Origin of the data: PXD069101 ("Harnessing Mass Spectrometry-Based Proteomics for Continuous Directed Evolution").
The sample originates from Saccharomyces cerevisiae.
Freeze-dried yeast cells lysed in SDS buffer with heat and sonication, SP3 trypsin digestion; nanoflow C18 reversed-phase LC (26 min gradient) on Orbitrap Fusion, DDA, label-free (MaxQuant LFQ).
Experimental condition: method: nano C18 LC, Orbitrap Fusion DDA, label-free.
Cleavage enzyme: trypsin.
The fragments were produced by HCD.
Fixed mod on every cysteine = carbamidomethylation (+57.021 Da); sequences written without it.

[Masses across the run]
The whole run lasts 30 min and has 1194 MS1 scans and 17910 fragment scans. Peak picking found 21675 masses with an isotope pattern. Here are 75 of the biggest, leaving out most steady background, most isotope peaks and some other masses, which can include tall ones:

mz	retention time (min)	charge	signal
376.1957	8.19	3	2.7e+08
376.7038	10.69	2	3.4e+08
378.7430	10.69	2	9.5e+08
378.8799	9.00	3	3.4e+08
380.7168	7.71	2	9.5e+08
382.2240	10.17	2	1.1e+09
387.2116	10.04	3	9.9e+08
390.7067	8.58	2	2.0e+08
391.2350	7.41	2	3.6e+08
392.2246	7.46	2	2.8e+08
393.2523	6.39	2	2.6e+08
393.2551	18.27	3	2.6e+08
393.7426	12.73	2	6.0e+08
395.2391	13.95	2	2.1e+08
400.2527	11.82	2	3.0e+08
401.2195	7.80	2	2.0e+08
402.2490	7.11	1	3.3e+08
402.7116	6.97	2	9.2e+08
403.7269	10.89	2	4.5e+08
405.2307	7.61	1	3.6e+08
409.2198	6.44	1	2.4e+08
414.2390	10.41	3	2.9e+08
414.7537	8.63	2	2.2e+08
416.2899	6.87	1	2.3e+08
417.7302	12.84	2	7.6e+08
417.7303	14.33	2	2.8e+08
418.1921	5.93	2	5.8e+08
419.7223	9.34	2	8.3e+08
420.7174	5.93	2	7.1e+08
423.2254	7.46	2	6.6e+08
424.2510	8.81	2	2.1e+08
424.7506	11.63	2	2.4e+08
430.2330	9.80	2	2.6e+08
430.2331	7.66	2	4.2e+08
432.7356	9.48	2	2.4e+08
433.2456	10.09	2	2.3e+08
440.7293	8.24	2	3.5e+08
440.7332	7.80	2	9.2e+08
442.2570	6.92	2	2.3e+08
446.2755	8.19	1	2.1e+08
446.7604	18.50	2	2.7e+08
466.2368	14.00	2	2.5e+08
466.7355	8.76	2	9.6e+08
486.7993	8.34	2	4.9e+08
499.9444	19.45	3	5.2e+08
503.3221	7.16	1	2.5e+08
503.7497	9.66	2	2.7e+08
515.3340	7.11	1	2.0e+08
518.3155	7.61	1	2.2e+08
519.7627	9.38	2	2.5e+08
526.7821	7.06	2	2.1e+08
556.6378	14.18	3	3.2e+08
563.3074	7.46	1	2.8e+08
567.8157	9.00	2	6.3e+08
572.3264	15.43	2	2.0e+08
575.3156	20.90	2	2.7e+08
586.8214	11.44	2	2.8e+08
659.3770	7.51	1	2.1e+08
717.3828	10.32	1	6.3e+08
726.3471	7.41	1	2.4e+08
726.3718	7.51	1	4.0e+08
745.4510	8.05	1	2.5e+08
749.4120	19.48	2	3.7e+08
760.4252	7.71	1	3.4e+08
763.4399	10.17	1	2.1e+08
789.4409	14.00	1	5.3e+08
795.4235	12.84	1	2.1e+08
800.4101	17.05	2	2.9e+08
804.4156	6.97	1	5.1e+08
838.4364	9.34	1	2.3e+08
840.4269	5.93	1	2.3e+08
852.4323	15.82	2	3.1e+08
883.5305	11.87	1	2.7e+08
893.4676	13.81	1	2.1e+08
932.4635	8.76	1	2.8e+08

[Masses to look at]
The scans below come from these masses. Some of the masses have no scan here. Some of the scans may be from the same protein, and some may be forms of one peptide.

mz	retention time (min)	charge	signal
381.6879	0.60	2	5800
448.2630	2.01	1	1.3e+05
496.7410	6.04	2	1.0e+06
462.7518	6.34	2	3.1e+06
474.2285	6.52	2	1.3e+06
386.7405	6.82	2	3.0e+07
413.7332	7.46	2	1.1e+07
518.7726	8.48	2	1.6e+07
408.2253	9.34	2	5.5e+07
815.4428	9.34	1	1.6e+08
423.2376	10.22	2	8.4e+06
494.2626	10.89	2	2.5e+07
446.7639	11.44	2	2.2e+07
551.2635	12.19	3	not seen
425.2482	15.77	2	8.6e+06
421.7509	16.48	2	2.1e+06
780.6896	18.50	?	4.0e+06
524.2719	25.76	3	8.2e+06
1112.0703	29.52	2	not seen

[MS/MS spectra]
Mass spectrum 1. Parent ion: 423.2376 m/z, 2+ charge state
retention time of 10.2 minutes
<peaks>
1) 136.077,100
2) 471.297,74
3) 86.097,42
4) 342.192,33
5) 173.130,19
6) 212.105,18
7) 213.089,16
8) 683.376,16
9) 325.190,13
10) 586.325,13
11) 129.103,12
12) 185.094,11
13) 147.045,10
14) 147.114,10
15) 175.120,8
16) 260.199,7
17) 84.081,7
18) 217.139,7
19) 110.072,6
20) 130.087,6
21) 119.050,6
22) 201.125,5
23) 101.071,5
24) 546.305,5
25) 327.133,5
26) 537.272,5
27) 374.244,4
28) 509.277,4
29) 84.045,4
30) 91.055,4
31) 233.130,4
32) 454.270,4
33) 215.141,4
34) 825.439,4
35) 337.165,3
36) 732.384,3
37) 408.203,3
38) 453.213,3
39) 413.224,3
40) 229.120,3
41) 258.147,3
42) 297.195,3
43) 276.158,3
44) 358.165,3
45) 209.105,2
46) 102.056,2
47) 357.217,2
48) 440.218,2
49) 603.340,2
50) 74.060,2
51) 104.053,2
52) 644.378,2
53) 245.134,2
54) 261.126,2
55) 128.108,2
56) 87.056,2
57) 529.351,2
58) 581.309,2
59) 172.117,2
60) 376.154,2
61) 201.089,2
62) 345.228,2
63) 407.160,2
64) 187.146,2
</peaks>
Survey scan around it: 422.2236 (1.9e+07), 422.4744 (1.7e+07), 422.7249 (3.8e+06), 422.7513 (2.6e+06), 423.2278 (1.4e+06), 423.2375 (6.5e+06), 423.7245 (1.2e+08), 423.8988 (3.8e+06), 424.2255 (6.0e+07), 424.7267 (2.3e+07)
Putative IDs: {"IEDLVEK": "70%", "LDELVEK": "20%"}
More than one sequence is compatible with the scan.
From: ABC transporter ATP-binding protein ARB1 (ARB1, P40024), if the peptide is right
Fragment ions (top candidate): 86.097 Imm-L/I; 129.103 y1-H2O; 147.114 y1; 84.081 Imm-K-NH3; 130.087 y1-NH3; 84.045 Imm-E-H2O; 215.141 a2; 732.384 y6; 258.147 y2-H2O; 276.158 y2; 358.165 b3; 102.056 Imm-E; 357.217 y3-H2O; 603.340 y5

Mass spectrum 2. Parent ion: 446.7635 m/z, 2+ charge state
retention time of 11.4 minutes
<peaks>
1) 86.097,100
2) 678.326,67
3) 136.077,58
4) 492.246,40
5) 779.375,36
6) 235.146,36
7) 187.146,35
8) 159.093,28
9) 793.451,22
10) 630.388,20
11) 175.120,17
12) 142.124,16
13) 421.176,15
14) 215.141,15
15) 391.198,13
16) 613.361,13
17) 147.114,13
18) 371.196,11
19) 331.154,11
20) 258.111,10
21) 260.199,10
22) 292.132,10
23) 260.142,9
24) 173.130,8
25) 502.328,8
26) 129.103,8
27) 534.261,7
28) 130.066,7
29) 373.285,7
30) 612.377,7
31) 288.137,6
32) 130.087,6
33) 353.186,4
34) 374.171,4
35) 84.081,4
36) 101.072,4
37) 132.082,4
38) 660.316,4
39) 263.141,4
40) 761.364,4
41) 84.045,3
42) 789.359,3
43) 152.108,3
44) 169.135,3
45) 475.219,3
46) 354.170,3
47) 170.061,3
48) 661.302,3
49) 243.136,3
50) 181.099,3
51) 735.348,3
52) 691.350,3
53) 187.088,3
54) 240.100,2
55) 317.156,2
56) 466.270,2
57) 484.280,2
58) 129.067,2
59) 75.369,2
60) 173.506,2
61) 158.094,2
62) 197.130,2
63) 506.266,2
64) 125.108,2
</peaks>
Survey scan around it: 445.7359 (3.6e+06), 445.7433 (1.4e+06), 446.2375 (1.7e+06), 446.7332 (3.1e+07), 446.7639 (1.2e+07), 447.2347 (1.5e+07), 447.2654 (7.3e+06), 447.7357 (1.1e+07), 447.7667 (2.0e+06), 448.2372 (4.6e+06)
Putative IDs: {"VYQEIIK": "99%"}
From: Sulfate adenylyltransferase (MET3, P08536)
Fragment ions: 86.097 Imm-L/I; 136.077 Imm-Y; 235.146 a2; 793.451 y6; 630.388 y5; 421.176 int(YQE); 215.141 int(EI-CO); 391.198 b3; 613.361 y5-NH3; 147.114 y1; 371.196 int(QEI); 258.111 int(QE); 260.199 y2; 292.132 int(YQ); 502.328 y4; 129.103 y1-H2O; 534.261 int(YQEI); 373.285 y3; 612.377 y5-H2O; 130.087 y1-NH3; 353.186 int(QEI-H2O); 374.171 b3-NH3; 84.081 Imm-K-NH3; 101.072 Imm-Q; 263.141 b2; 84.045 Imm-E-H2O; 243.136 int(EI); 240.100 int(QE-H2O); 484.280 int(QEII)

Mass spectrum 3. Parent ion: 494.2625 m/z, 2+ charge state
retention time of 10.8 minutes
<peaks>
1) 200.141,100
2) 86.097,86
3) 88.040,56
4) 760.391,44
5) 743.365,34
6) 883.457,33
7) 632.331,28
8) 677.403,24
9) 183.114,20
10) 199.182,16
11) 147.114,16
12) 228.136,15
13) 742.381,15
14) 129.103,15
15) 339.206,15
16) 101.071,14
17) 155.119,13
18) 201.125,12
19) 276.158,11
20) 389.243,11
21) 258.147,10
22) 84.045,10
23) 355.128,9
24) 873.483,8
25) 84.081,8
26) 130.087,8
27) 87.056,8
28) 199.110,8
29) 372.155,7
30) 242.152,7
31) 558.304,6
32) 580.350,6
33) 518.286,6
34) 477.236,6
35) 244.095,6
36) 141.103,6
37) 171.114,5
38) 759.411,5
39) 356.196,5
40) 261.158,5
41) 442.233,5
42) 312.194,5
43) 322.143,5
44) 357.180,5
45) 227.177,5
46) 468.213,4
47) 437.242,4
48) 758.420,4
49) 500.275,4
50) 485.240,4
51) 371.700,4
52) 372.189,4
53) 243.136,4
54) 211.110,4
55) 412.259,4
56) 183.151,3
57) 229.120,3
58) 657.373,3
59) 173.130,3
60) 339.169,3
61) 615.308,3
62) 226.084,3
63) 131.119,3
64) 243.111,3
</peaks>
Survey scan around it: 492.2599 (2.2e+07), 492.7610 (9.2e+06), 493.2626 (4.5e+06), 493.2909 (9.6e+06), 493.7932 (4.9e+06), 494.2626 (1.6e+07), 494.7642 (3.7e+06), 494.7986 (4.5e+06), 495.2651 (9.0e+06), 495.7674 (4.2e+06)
Putative IDs: {"NLQNELEK": "99%"}
From: Reticulon-like protein 1 (RTN1, Q04947)
Fragment ions: 200.141 a2; 86.097 Imm-L/I; 760.391 y6; 743.365 y6-NH3; 632.331 y5; 147.114 y1; 228.136 b2; 742.381 y6-H2O; 129.103 y1-H2O; 101.071 Imm-Q; 276.158 y2; 389.243 y3; 258.147 y2-H2O; 84.045 Imm-E-H2O; 873.483 y7; 84.081 Imm-K-NH3; 130.087 y1-NH3; 87.056 a1; 372.155 int(QNE); 242.152 int(LQ); 518.286 y4; 244.095 int(NE); 356.196 b3; 357.180 int(NEL); 437.242 y7(2+); 500.275 y4-H2O; 485.240 int(LQNE); 372.189 y6-NH3(2+); 243.136 int(EL); 211.110 b2-NH3; 339.169 b3-NH3; 615.308 y5-NH3; 226.084 int(NE-H2O); 243.111 int(QN)

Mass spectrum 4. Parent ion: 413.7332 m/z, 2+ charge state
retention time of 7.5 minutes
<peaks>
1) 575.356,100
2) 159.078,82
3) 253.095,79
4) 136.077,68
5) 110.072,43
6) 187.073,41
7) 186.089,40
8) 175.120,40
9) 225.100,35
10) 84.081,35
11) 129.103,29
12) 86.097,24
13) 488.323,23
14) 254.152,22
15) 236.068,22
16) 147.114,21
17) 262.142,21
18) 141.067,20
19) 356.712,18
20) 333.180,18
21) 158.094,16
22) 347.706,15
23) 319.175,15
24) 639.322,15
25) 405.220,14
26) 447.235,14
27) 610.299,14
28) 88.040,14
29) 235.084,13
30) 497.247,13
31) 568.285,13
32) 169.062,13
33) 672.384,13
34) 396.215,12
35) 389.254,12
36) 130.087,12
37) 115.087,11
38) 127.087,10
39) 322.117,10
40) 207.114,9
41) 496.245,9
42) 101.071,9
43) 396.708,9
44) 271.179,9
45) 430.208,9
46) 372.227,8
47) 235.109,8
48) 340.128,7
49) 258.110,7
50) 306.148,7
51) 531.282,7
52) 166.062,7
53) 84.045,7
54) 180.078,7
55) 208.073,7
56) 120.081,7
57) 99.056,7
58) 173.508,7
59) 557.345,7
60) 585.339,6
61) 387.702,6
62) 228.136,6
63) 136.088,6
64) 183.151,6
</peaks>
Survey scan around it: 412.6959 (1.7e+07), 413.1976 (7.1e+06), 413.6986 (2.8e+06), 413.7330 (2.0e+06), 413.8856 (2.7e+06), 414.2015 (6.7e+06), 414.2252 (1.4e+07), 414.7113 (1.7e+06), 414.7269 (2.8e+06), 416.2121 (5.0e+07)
Putative IDs: no reliable match

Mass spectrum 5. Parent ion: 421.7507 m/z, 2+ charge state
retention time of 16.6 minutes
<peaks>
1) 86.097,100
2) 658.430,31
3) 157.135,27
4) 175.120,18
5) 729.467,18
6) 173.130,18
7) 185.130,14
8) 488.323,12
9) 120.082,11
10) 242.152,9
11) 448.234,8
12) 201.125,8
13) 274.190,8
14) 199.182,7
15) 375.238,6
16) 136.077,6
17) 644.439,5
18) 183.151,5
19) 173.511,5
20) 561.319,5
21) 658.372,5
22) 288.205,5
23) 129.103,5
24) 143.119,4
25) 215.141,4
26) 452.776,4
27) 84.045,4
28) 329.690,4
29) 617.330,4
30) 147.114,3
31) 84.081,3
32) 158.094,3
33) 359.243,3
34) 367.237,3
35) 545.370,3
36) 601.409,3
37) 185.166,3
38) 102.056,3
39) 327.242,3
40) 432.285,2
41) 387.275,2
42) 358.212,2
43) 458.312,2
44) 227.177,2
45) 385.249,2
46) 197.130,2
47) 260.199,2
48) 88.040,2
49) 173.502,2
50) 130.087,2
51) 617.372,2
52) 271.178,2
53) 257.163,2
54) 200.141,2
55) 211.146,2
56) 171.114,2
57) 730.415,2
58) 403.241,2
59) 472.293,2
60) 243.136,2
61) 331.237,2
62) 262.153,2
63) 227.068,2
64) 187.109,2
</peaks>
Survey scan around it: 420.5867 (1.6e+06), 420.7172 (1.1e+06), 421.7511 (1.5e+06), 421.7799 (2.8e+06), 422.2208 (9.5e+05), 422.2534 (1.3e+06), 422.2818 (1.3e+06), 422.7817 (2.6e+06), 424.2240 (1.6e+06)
Putative IDs: {"LAPLWSR": "98%"}
From: Vitamin H transporter (VHT1, P53241)
Fragment ions: 86.097 Imm-L/I; 157.135 a2; 175.120 y1; 185.130 b2; 448.234 y3; 183.151 int(PL-CO); 561.319 y4; 658.372 y5; 329.690 y5(2+); 158.094 y1-NH3; 211.146 int(PL); 262.153 y2
Further peaks fit a co-eluting peptide: LAGLLTVR [z=2] - 242.152 b3; 274.190 y2; 375.238 y3; 488.323 y4; 601.409 y5; 658.430 y6; 729.467 y7

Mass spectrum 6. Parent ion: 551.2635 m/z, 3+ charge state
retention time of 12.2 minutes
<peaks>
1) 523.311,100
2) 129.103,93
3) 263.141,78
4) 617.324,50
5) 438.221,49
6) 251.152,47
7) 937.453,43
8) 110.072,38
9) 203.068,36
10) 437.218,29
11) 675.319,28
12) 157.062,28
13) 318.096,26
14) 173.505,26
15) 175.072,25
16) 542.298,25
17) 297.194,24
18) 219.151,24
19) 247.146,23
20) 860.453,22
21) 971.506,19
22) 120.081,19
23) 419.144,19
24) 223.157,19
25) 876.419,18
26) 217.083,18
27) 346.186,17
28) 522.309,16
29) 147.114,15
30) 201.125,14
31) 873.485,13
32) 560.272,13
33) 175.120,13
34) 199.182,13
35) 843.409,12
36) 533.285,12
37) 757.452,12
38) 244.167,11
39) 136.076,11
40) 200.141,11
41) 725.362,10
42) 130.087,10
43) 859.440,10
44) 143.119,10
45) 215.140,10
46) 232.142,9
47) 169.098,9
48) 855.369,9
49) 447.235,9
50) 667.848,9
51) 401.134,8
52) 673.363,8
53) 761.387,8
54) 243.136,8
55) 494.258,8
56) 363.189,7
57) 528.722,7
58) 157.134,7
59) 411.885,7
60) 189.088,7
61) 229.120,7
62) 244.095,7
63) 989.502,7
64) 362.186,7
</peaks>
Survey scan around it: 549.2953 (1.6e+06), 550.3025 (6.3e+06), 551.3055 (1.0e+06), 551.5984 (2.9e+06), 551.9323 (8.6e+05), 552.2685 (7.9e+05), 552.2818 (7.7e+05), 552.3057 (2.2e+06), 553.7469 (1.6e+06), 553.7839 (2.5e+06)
Putative IDs: {"SDDTPAKPSSSGMKPF": "90%"}
From: 3-isopropylmalate dehydratase (LEU1, P07264)
Fragment ions: 263.141 y2; 617.324 y12(2+); 937.453 y9; 203.068 b2; 318.096 b3; 175.072 a2; 297.194 int(PAK); 120.081 Imm-F; 419.144 b4; 725.362 y14(2+); 667.848 y13(2+); 401.134 b4-H2O

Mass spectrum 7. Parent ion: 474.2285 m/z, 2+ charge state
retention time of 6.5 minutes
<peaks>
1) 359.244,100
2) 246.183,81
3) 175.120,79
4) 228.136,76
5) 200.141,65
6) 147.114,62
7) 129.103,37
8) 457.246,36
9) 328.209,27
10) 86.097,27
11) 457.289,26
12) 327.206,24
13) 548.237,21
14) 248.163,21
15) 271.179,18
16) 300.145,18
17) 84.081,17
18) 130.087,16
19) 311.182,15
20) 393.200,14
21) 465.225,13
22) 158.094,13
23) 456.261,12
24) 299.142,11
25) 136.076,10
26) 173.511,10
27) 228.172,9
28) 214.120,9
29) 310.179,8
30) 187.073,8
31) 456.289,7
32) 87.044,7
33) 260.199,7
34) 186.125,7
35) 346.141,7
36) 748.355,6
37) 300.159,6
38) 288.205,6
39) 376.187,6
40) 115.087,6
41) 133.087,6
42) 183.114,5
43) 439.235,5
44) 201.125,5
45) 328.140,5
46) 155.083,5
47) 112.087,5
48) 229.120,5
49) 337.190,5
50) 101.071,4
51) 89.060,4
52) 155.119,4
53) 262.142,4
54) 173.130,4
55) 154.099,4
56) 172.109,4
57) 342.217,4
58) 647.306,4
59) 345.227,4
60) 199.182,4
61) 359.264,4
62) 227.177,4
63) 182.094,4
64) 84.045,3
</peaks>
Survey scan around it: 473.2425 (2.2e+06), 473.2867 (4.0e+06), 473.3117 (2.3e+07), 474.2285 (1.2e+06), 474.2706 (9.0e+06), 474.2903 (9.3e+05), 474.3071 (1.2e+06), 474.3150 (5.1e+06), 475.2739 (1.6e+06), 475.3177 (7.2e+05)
Putative IDs: {"QATVGDNDK": "99%"}
From: Acyl-CoA-binding protein (ACB1, P31787)
Fragment ions: 147.114 y1; 129.103 y1-H2O; 457.246 b5; 548.237 y5; 84.081 Imm-K-NH3; 130.087 y1-NH3; 465.225 p-H2O(2+); 748.355 y7; 376.187 y3; 439.235 b5-H2O; 101.071 a1; 262.142 y2; 172.109 a2; 647.306 y6; 182.094 b2-H2O; 84.045 Imm-Q-NH3

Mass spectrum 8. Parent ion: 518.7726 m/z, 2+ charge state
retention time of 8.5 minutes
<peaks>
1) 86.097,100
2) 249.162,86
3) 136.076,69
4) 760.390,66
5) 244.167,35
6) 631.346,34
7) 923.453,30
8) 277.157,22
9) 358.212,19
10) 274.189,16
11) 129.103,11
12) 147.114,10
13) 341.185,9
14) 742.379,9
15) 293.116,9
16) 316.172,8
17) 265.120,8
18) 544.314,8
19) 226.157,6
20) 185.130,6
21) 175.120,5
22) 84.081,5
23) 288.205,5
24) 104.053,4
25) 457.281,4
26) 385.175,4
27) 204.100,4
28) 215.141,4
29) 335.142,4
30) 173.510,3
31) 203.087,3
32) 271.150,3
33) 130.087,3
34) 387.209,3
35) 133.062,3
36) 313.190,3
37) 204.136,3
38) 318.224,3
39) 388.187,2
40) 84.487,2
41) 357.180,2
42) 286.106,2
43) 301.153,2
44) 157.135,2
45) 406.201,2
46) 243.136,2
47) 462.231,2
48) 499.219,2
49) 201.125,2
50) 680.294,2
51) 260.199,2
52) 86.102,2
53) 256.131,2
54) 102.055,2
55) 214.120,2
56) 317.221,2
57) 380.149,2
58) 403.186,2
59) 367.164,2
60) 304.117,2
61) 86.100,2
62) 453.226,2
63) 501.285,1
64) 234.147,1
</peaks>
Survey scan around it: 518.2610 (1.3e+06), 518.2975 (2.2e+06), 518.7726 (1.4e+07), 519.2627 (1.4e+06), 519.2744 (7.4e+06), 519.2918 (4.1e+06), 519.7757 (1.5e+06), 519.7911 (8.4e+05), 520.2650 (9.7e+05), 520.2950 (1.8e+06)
Putative IDs: {"IYESSVNPK": "99%"}
From: Threonine synthase (THR4, P16120)
Fragment ions: 86.097 Imm-L/I; 249.162 a2; 136.076 Imm-Y; 760.390 y7; 244.167 y2; 631.346 y6; 923.453 y8; 277.157 b2; 358.212 y3; 129.103 y1-H2O; 147.114 y1; 341.185 y3-NH3; 742.379 y7-H2O; 293.116 int(YE); 265.120 int(YE-CO); 544.314 y5; 226.157 y2-H2O; 84.081 Imm-K-NH3; 457.281 y4; 130.087 y1-NH3; 388.187 b3-H2O; 286.106 int(ESS-H2O); 301.153 int(SVN); 406.201 b3; 462.231 y8(2+); 102.055 Imm-E; 214.120 int(VN); 380.149 int(YES); 403.186 int(ESSV); 304.117 int(ESS); 453.226 y8-H2O(2+)

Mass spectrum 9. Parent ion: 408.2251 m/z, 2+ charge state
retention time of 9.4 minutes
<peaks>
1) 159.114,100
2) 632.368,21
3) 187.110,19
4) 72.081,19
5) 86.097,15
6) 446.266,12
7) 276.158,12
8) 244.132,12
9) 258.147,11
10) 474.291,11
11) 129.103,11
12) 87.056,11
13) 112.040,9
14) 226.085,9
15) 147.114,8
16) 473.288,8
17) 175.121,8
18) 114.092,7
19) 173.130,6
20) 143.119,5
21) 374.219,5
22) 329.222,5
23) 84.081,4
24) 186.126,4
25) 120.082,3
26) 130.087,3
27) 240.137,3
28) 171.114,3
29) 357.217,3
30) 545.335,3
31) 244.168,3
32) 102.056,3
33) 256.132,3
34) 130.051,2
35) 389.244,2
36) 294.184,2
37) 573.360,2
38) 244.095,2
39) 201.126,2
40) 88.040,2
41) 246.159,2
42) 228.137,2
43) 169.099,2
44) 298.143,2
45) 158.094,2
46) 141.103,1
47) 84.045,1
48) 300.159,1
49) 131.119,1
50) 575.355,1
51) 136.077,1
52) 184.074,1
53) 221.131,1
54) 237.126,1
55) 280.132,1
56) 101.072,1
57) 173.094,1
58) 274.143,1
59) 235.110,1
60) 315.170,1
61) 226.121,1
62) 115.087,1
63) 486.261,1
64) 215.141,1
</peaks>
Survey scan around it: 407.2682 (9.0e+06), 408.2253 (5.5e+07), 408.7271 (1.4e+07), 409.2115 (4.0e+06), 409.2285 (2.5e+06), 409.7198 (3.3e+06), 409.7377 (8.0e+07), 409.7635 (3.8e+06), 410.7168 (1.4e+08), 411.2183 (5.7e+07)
Putative IDs: {"[Acetyl]-SNVVQAR": "90%"}
From: Small ribosomal subunit protein uS11A (RPS14A, P06367)
Fragment ions: 72.081 Imm-V; 87.056 Imm-N; 226.085 b2-H2O; 473.288 y4; 175.121 y1; 374.219 y3; 102.056 a1; 130.051 b1; 244.095 b2; 246.159 y2; 158.094 y1-NH3; 84.045 Imm-Q-NH3; 101.072 Imm-Q; 315.170 a3

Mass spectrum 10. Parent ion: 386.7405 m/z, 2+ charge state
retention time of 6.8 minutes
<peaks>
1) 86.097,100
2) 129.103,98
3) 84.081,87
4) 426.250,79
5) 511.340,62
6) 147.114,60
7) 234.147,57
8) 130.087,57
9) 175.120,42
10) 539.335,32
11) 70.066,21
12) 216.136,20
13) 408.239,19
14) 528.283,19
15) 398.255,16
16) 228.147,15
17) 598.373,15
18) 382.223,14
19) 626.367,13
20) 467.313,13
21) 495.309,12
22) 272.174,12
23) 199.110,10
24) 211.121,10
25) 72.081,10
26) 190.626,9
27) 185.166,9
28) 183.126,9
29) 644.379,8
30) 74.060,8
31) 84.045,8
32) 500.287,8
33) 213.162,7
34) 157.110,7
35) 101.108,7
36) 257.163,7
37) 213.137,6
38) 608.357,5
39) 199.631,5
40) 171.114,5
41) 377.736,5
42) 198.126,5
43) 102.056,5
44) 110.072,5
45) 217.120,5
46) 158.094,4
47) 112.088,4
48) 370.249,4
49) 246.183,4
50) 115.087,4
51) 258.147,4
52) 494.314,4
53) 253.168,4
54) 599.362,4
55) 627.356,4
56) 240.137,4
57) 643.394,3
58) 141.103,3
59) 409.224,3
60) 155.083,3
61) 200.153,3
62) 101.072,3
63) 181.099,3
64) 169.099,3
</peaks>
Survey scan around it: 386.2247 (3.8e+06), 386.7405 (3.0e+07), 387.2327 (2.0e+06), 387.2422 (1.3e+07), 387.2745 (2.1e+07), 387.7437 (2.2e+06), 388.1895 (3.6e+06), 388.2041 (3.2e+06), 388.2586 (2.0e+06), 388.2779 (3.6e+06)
Putative IDs: {"RAPTISK": "95%"}
From: ATP phosphoribosyltransferase (HIS1, P00498)
Fragment ions: 86.097 Imm-L/I; 129.103 y1-H2O; 84.081 Imm-K-NH3; 426.250 b4; 511.340 a5; 147.114 y1; 234.147 y2; 130.087 y1-NH3; 539.335 b5; 70.066 Imm-P; 216.136 y2-H2O; 408.239 b4-H2O; 398.255 a4; 228.147 b2; 598.373 a6; 626.367 b6; 199.110 int(PT); 211.121 b2-NH3; 74.060 Imm-T; 101.108 Imm-K; 608.357 b6-H2O; 171.114 int(PT-CO); 377.736 p-H2O(2+); 217.120 y2-NH3; 112.088 Imm-R-NH3; 141.103 int(AP-CO); 409.224 b4-NH3; 200.153 a2; 181.099 int(PT-H2O); 169.099 int(AP)

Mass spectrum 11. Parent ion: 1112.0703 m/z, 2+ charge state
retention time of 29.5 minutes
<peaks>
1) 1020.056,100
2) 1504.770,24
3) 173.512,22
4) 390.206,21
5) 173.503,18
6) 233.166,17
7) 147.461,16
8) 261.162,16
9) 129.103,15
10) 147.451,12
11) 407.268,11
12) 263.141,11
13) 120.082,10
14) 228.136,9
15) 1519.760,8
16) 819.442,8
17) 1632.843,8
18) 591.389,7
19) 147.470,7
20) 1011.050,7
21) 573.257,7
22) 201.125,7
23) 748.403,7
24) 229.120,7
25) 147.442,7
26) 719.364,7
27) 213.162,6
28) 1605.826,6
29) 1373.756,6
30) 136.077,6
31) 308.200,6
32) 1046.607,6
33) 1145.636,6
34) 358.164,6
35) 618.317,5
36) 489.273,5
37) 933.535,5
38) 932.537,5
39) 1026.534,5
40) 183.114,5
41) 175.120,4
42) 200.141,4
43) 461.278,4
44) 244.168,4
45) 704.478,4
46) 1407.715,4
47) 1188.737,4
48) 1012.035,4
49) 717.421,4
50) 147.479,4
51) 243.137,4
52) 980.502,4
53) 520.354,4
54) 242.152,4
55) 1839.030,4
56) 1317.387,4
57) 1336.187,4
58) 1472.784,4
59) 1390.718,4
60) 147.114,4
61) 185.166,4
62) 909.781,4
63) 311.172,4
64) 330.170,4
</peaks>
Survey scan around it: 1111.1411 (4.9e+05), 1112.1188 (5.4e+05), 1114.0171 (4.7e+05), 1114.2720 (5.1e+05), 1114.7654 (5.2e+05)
Putative IDs: {"FIEVETPMMNVIAGGATAKPF": "99%"}
From: Lysine--tRNA ligase, cytoplasmic (KRS1, P15180)
Fragment ions: 1504.770 y15; 390.206 b3; 233.166 a2; 261.162 b2; 263.141 y2; 120.082 Imm-F; 819.442 y9; 573.257 int(PMMNV); 748.403 y8; 719.364 b6; 1605.826 y16; 1145.636 y12; 358.164 int(EVE); 618.317 b5; 489.273 b4; 933.535 y10 13C; 932.537 y10; 461.278 a4; 1407.715 y14; 242.152 int(IAG); 330.170 int(VET)

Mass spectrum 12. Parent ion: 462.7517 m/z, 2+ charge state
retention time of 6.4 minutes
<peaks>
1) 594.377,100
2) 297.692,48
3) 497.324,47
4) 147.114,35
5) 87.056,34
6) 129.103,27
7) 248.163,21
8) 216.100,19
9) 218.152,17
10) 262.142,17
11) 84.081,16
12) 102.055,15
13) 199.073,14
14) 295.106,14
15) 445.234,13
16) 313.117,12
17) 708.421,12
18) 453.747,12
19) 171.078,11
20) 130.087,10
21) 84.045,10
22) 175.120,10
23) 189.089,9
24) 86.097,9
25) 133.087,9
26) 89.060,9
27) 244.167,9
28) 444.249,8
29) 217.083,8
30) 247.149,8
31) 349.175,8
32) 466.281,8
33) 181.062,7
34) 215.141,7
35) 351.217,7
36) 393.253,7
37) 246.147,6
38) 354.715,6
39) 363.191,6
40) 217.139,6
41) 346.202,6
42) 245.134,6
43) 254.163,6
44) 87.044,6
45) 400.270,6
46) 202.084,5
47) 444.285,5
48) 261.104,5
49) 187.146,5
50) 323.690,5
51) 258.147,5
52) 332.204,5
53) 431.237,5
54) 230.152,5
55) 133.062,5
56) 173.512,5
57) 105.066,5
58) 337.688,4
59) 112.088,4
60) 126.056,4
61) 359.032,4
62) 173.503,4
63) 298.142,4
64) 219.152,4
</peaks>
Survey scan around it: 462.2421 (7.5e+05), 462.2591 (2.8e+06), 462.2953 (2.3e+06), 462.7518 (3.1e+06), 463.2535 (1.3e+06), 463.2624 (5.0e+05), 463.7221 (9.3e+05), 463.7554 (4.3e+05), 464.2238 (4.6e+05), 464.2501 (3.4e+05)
Putative IDs: {"ESNPPRPK": "99%"}
From: Sulfate adenylyltransferase (MET3, P08536)
Fragment ions: 594.377 y5; 297.692 y5(2+); 497.324 y4; 147.114 y1; 87.056 Imm-N; 129.103 y1-H2O; 84.081 Imm-K-NH3; 102.055 a1; 199.073 b2-H2O; 313.117 b3-H2O; 708.421 y6; 453.747 p-H2O(2+); 130.087 y1-NH3; 84.045 Imm-E-H2O; 189.089 a2; 244.167 y2; 217.083 b2; 351.217 int(PPR); 354.715 y6(2+); 346.202 y6-NH3(2+); 254.163 int(PR); 400.270 y3; 202.084 int(SN); 112.088 Imm-R-NH3

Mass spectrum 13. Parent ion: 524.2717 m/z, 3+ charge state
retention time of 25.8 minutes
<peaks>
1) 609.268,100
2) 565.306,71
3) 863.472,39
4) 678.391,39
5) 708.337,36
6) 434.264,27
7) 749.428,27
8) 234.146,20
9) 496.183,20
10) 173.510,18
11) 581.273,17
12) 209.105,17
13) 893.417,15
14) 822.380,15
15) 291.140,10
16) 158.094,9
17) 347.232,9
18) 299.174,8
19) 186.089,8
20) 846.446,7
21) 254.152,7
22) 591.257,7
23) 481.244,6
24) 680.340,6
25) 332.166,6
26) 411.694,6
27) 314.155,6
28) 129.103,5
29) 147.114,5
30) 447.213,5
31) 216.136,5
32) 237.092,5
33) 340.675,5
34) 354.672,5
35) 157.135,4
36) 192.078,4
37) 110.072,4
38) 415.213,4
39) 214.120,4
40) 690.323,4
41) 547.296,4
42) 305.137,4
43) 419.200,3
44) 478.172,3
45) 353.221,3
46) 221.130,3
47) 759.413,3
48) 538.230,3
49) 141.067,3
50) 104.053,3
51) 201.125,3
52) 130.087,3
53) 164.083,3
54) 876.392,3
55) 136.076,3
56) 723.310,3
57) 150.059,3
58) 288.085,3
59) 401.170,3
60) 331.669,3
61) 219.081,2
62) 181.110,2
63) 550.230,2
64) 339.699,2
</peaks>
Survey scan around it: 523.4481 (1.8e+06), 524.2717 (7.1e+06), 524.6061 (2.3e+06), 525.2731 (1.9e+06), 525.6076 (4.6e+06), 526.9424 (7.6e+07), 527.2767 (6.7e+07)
Putative IDs: {"HLDAKLSTPGAM[Oxidation]GEK": "55%"}
From: Protein HOL1 (HOL1, P53389), if the peptide is right
Fragment ions: 565.306 b5; 678.391 b6; 893.417 y9; 129.103 y1-H2O; 147.114 y1; 447.213 y9(2+); 110.072 Imm-H; 547.296 b5-H2O; 419.200 b4-H2O; 104.053 Imm-M; 130.087 y1-NH3; 876.392 y9-NH3; 339.699 b6(2+)

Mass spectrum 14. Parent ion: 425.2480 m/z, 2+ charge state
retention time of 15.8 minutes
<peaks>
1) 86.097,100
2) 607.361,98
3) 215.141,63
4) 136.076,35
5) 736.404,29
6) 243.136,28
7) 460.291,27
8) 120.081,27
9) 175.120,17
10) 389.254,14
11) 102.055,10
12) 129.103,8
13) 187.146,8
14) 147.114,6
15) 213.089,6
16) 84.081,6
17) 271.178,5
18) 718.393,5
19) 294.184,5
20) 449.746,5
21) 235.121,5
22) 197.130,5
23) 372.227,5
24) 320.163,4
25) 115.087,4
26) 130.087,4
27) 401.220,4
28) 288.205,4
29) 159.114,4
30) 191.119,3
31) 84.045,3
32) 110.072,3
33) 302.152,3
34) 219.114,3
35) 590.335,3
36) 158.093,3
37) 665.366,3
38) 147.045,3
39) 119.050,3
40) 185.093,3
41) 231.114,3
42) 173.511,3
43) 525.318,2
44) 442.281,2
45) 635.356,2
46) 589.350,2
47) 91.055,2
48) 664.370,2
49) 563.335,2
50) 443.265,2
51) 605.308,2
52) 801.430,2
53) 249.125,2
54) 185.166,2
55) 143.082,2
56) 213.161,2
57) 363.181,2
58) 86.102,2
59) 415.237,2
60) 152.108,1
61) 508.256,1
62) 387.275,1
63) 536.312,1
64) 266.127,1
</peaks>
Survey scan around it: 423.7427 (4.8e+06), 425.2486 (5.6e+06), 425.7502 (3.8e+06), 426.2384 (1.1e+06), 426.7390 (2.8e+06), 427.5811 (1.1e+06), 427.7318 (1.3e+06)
Putative IDs: {"LEFATIR": "99%"}
From: Proteasome subunit alpha type-3 (PRE9, P23638)
Fragment ions: 86.097 Imm-L/I; 607.361 y5; 215.141 a2; 736.404 y6; 243.136 b2; 460.291 y4; 120.081 Imm-F; 175.120 y1; 389.254 y3; 102.055 Imm-E; 271.178 y2-NH3; 718.393 y6-H2O; 372.227 y3-NH3; 320.163 int(FAT); 288.205 y2; 191.119 int(FA-CO); 84.045 Imm-E-H2O; 302.152 int(FAT-H2O); 219.114 int(FA); 590.335 y5-NH3; 158.093 y1-NH3; 442.281 y4-H2O; 589.350 y5-H2O; 443.265 y4-NH3

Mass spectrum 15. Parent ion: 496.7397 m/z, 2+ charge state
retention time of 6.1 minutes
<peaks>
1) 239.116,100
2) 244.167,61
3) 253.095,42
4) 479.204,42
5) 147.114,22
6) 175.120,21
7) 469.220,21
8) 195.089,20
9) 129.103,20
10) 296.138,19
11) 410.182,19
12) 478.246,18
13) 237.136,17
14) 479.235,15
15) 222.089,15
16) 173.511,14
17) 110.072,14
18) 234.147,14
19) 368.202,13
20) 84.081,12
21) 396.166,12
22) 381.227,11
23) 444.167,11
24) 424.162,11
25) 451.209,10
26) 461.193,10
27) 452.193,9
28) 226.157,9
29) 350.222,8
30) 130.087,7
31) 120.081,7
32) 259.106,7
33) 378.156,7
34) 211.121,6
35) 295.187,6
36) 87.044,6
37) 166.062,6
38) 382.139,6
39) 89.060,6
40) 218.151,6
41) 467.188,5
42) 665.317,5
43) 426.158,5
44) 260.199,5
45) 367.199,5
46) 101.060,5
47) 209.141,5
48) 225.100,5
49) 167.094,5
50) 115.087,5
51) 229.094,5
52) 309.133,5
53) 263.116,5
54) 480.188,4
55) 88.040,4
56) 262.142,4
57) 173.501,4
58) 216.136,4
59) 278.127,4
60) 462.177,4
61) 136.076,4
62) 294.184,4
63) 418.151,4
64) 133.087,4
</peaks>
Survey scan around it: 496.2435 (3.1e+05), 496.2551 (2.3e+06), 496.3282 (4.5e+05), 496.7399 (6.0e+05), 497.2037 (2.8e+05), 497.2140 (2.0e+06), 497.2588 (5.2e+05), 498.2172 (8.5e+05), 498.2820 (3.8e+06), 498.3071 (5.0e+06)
Putative IDs: {"NNVNTTSDK": "90%"}
From: Protein arginine N-methyltransferase 1 (HMT1, P38074)
Fragment ions: 147.114 y1; 129.103 y1-H2O; 84.081 Imm-K-NH3; 130.087 y1-NH3; 665.317 y6; 229.094 b2; 88.040 Imm-D; 262.142 y2

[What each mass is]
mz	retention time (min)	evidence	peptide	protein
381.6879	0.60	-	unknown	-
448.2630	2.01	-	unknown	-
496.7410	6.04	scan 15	NNVNTTSDK	HMT1
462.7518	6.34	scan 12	ESNPPRPK	MET3
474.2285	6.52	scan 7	QATVGDNDK	ACB1
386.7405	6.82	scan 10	RAPTISK	HIS1
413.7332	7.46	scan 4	unknown	-
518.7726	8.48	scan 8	IYESSVNPK	THR4
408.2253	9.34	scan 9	[Acetyl]-SNVVQAR	RPS14A
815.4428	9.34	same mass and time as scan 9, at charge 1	[Acetyl]-SNVVQAR	RPS14A
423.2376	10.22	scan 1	IEDLVEK (uncertain)	ARB1, if the peptide is right
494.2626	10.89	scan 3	NLQNELEK	RTN1
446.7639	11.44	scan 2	VYQEIIK	MET3
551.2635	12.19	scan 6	SDDTPAKPSSSGMKPF	LEU1
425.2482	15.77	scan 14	LEFATIR	PRE9
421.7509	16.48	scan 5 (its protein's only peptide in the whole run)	LAPLWSR	VHT1 (rests on one peptide)
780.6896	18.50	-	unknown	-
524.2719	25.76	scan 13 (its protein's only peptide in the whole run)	HLDAKLSTPGAM[Oxidation]GEK (uncertain)	HOL1, if the peptide is right (rests on one peptide)
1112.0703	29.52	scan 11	FIEVETPMMNVIAGGATAKPF	KRS1

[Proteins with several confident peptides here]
- Scans 2 and 12: 2 peptides of Sulfate adenylyltransferase (MET3, P08536). These scans cover residues 241-247 and 386-393 of its 511 residues.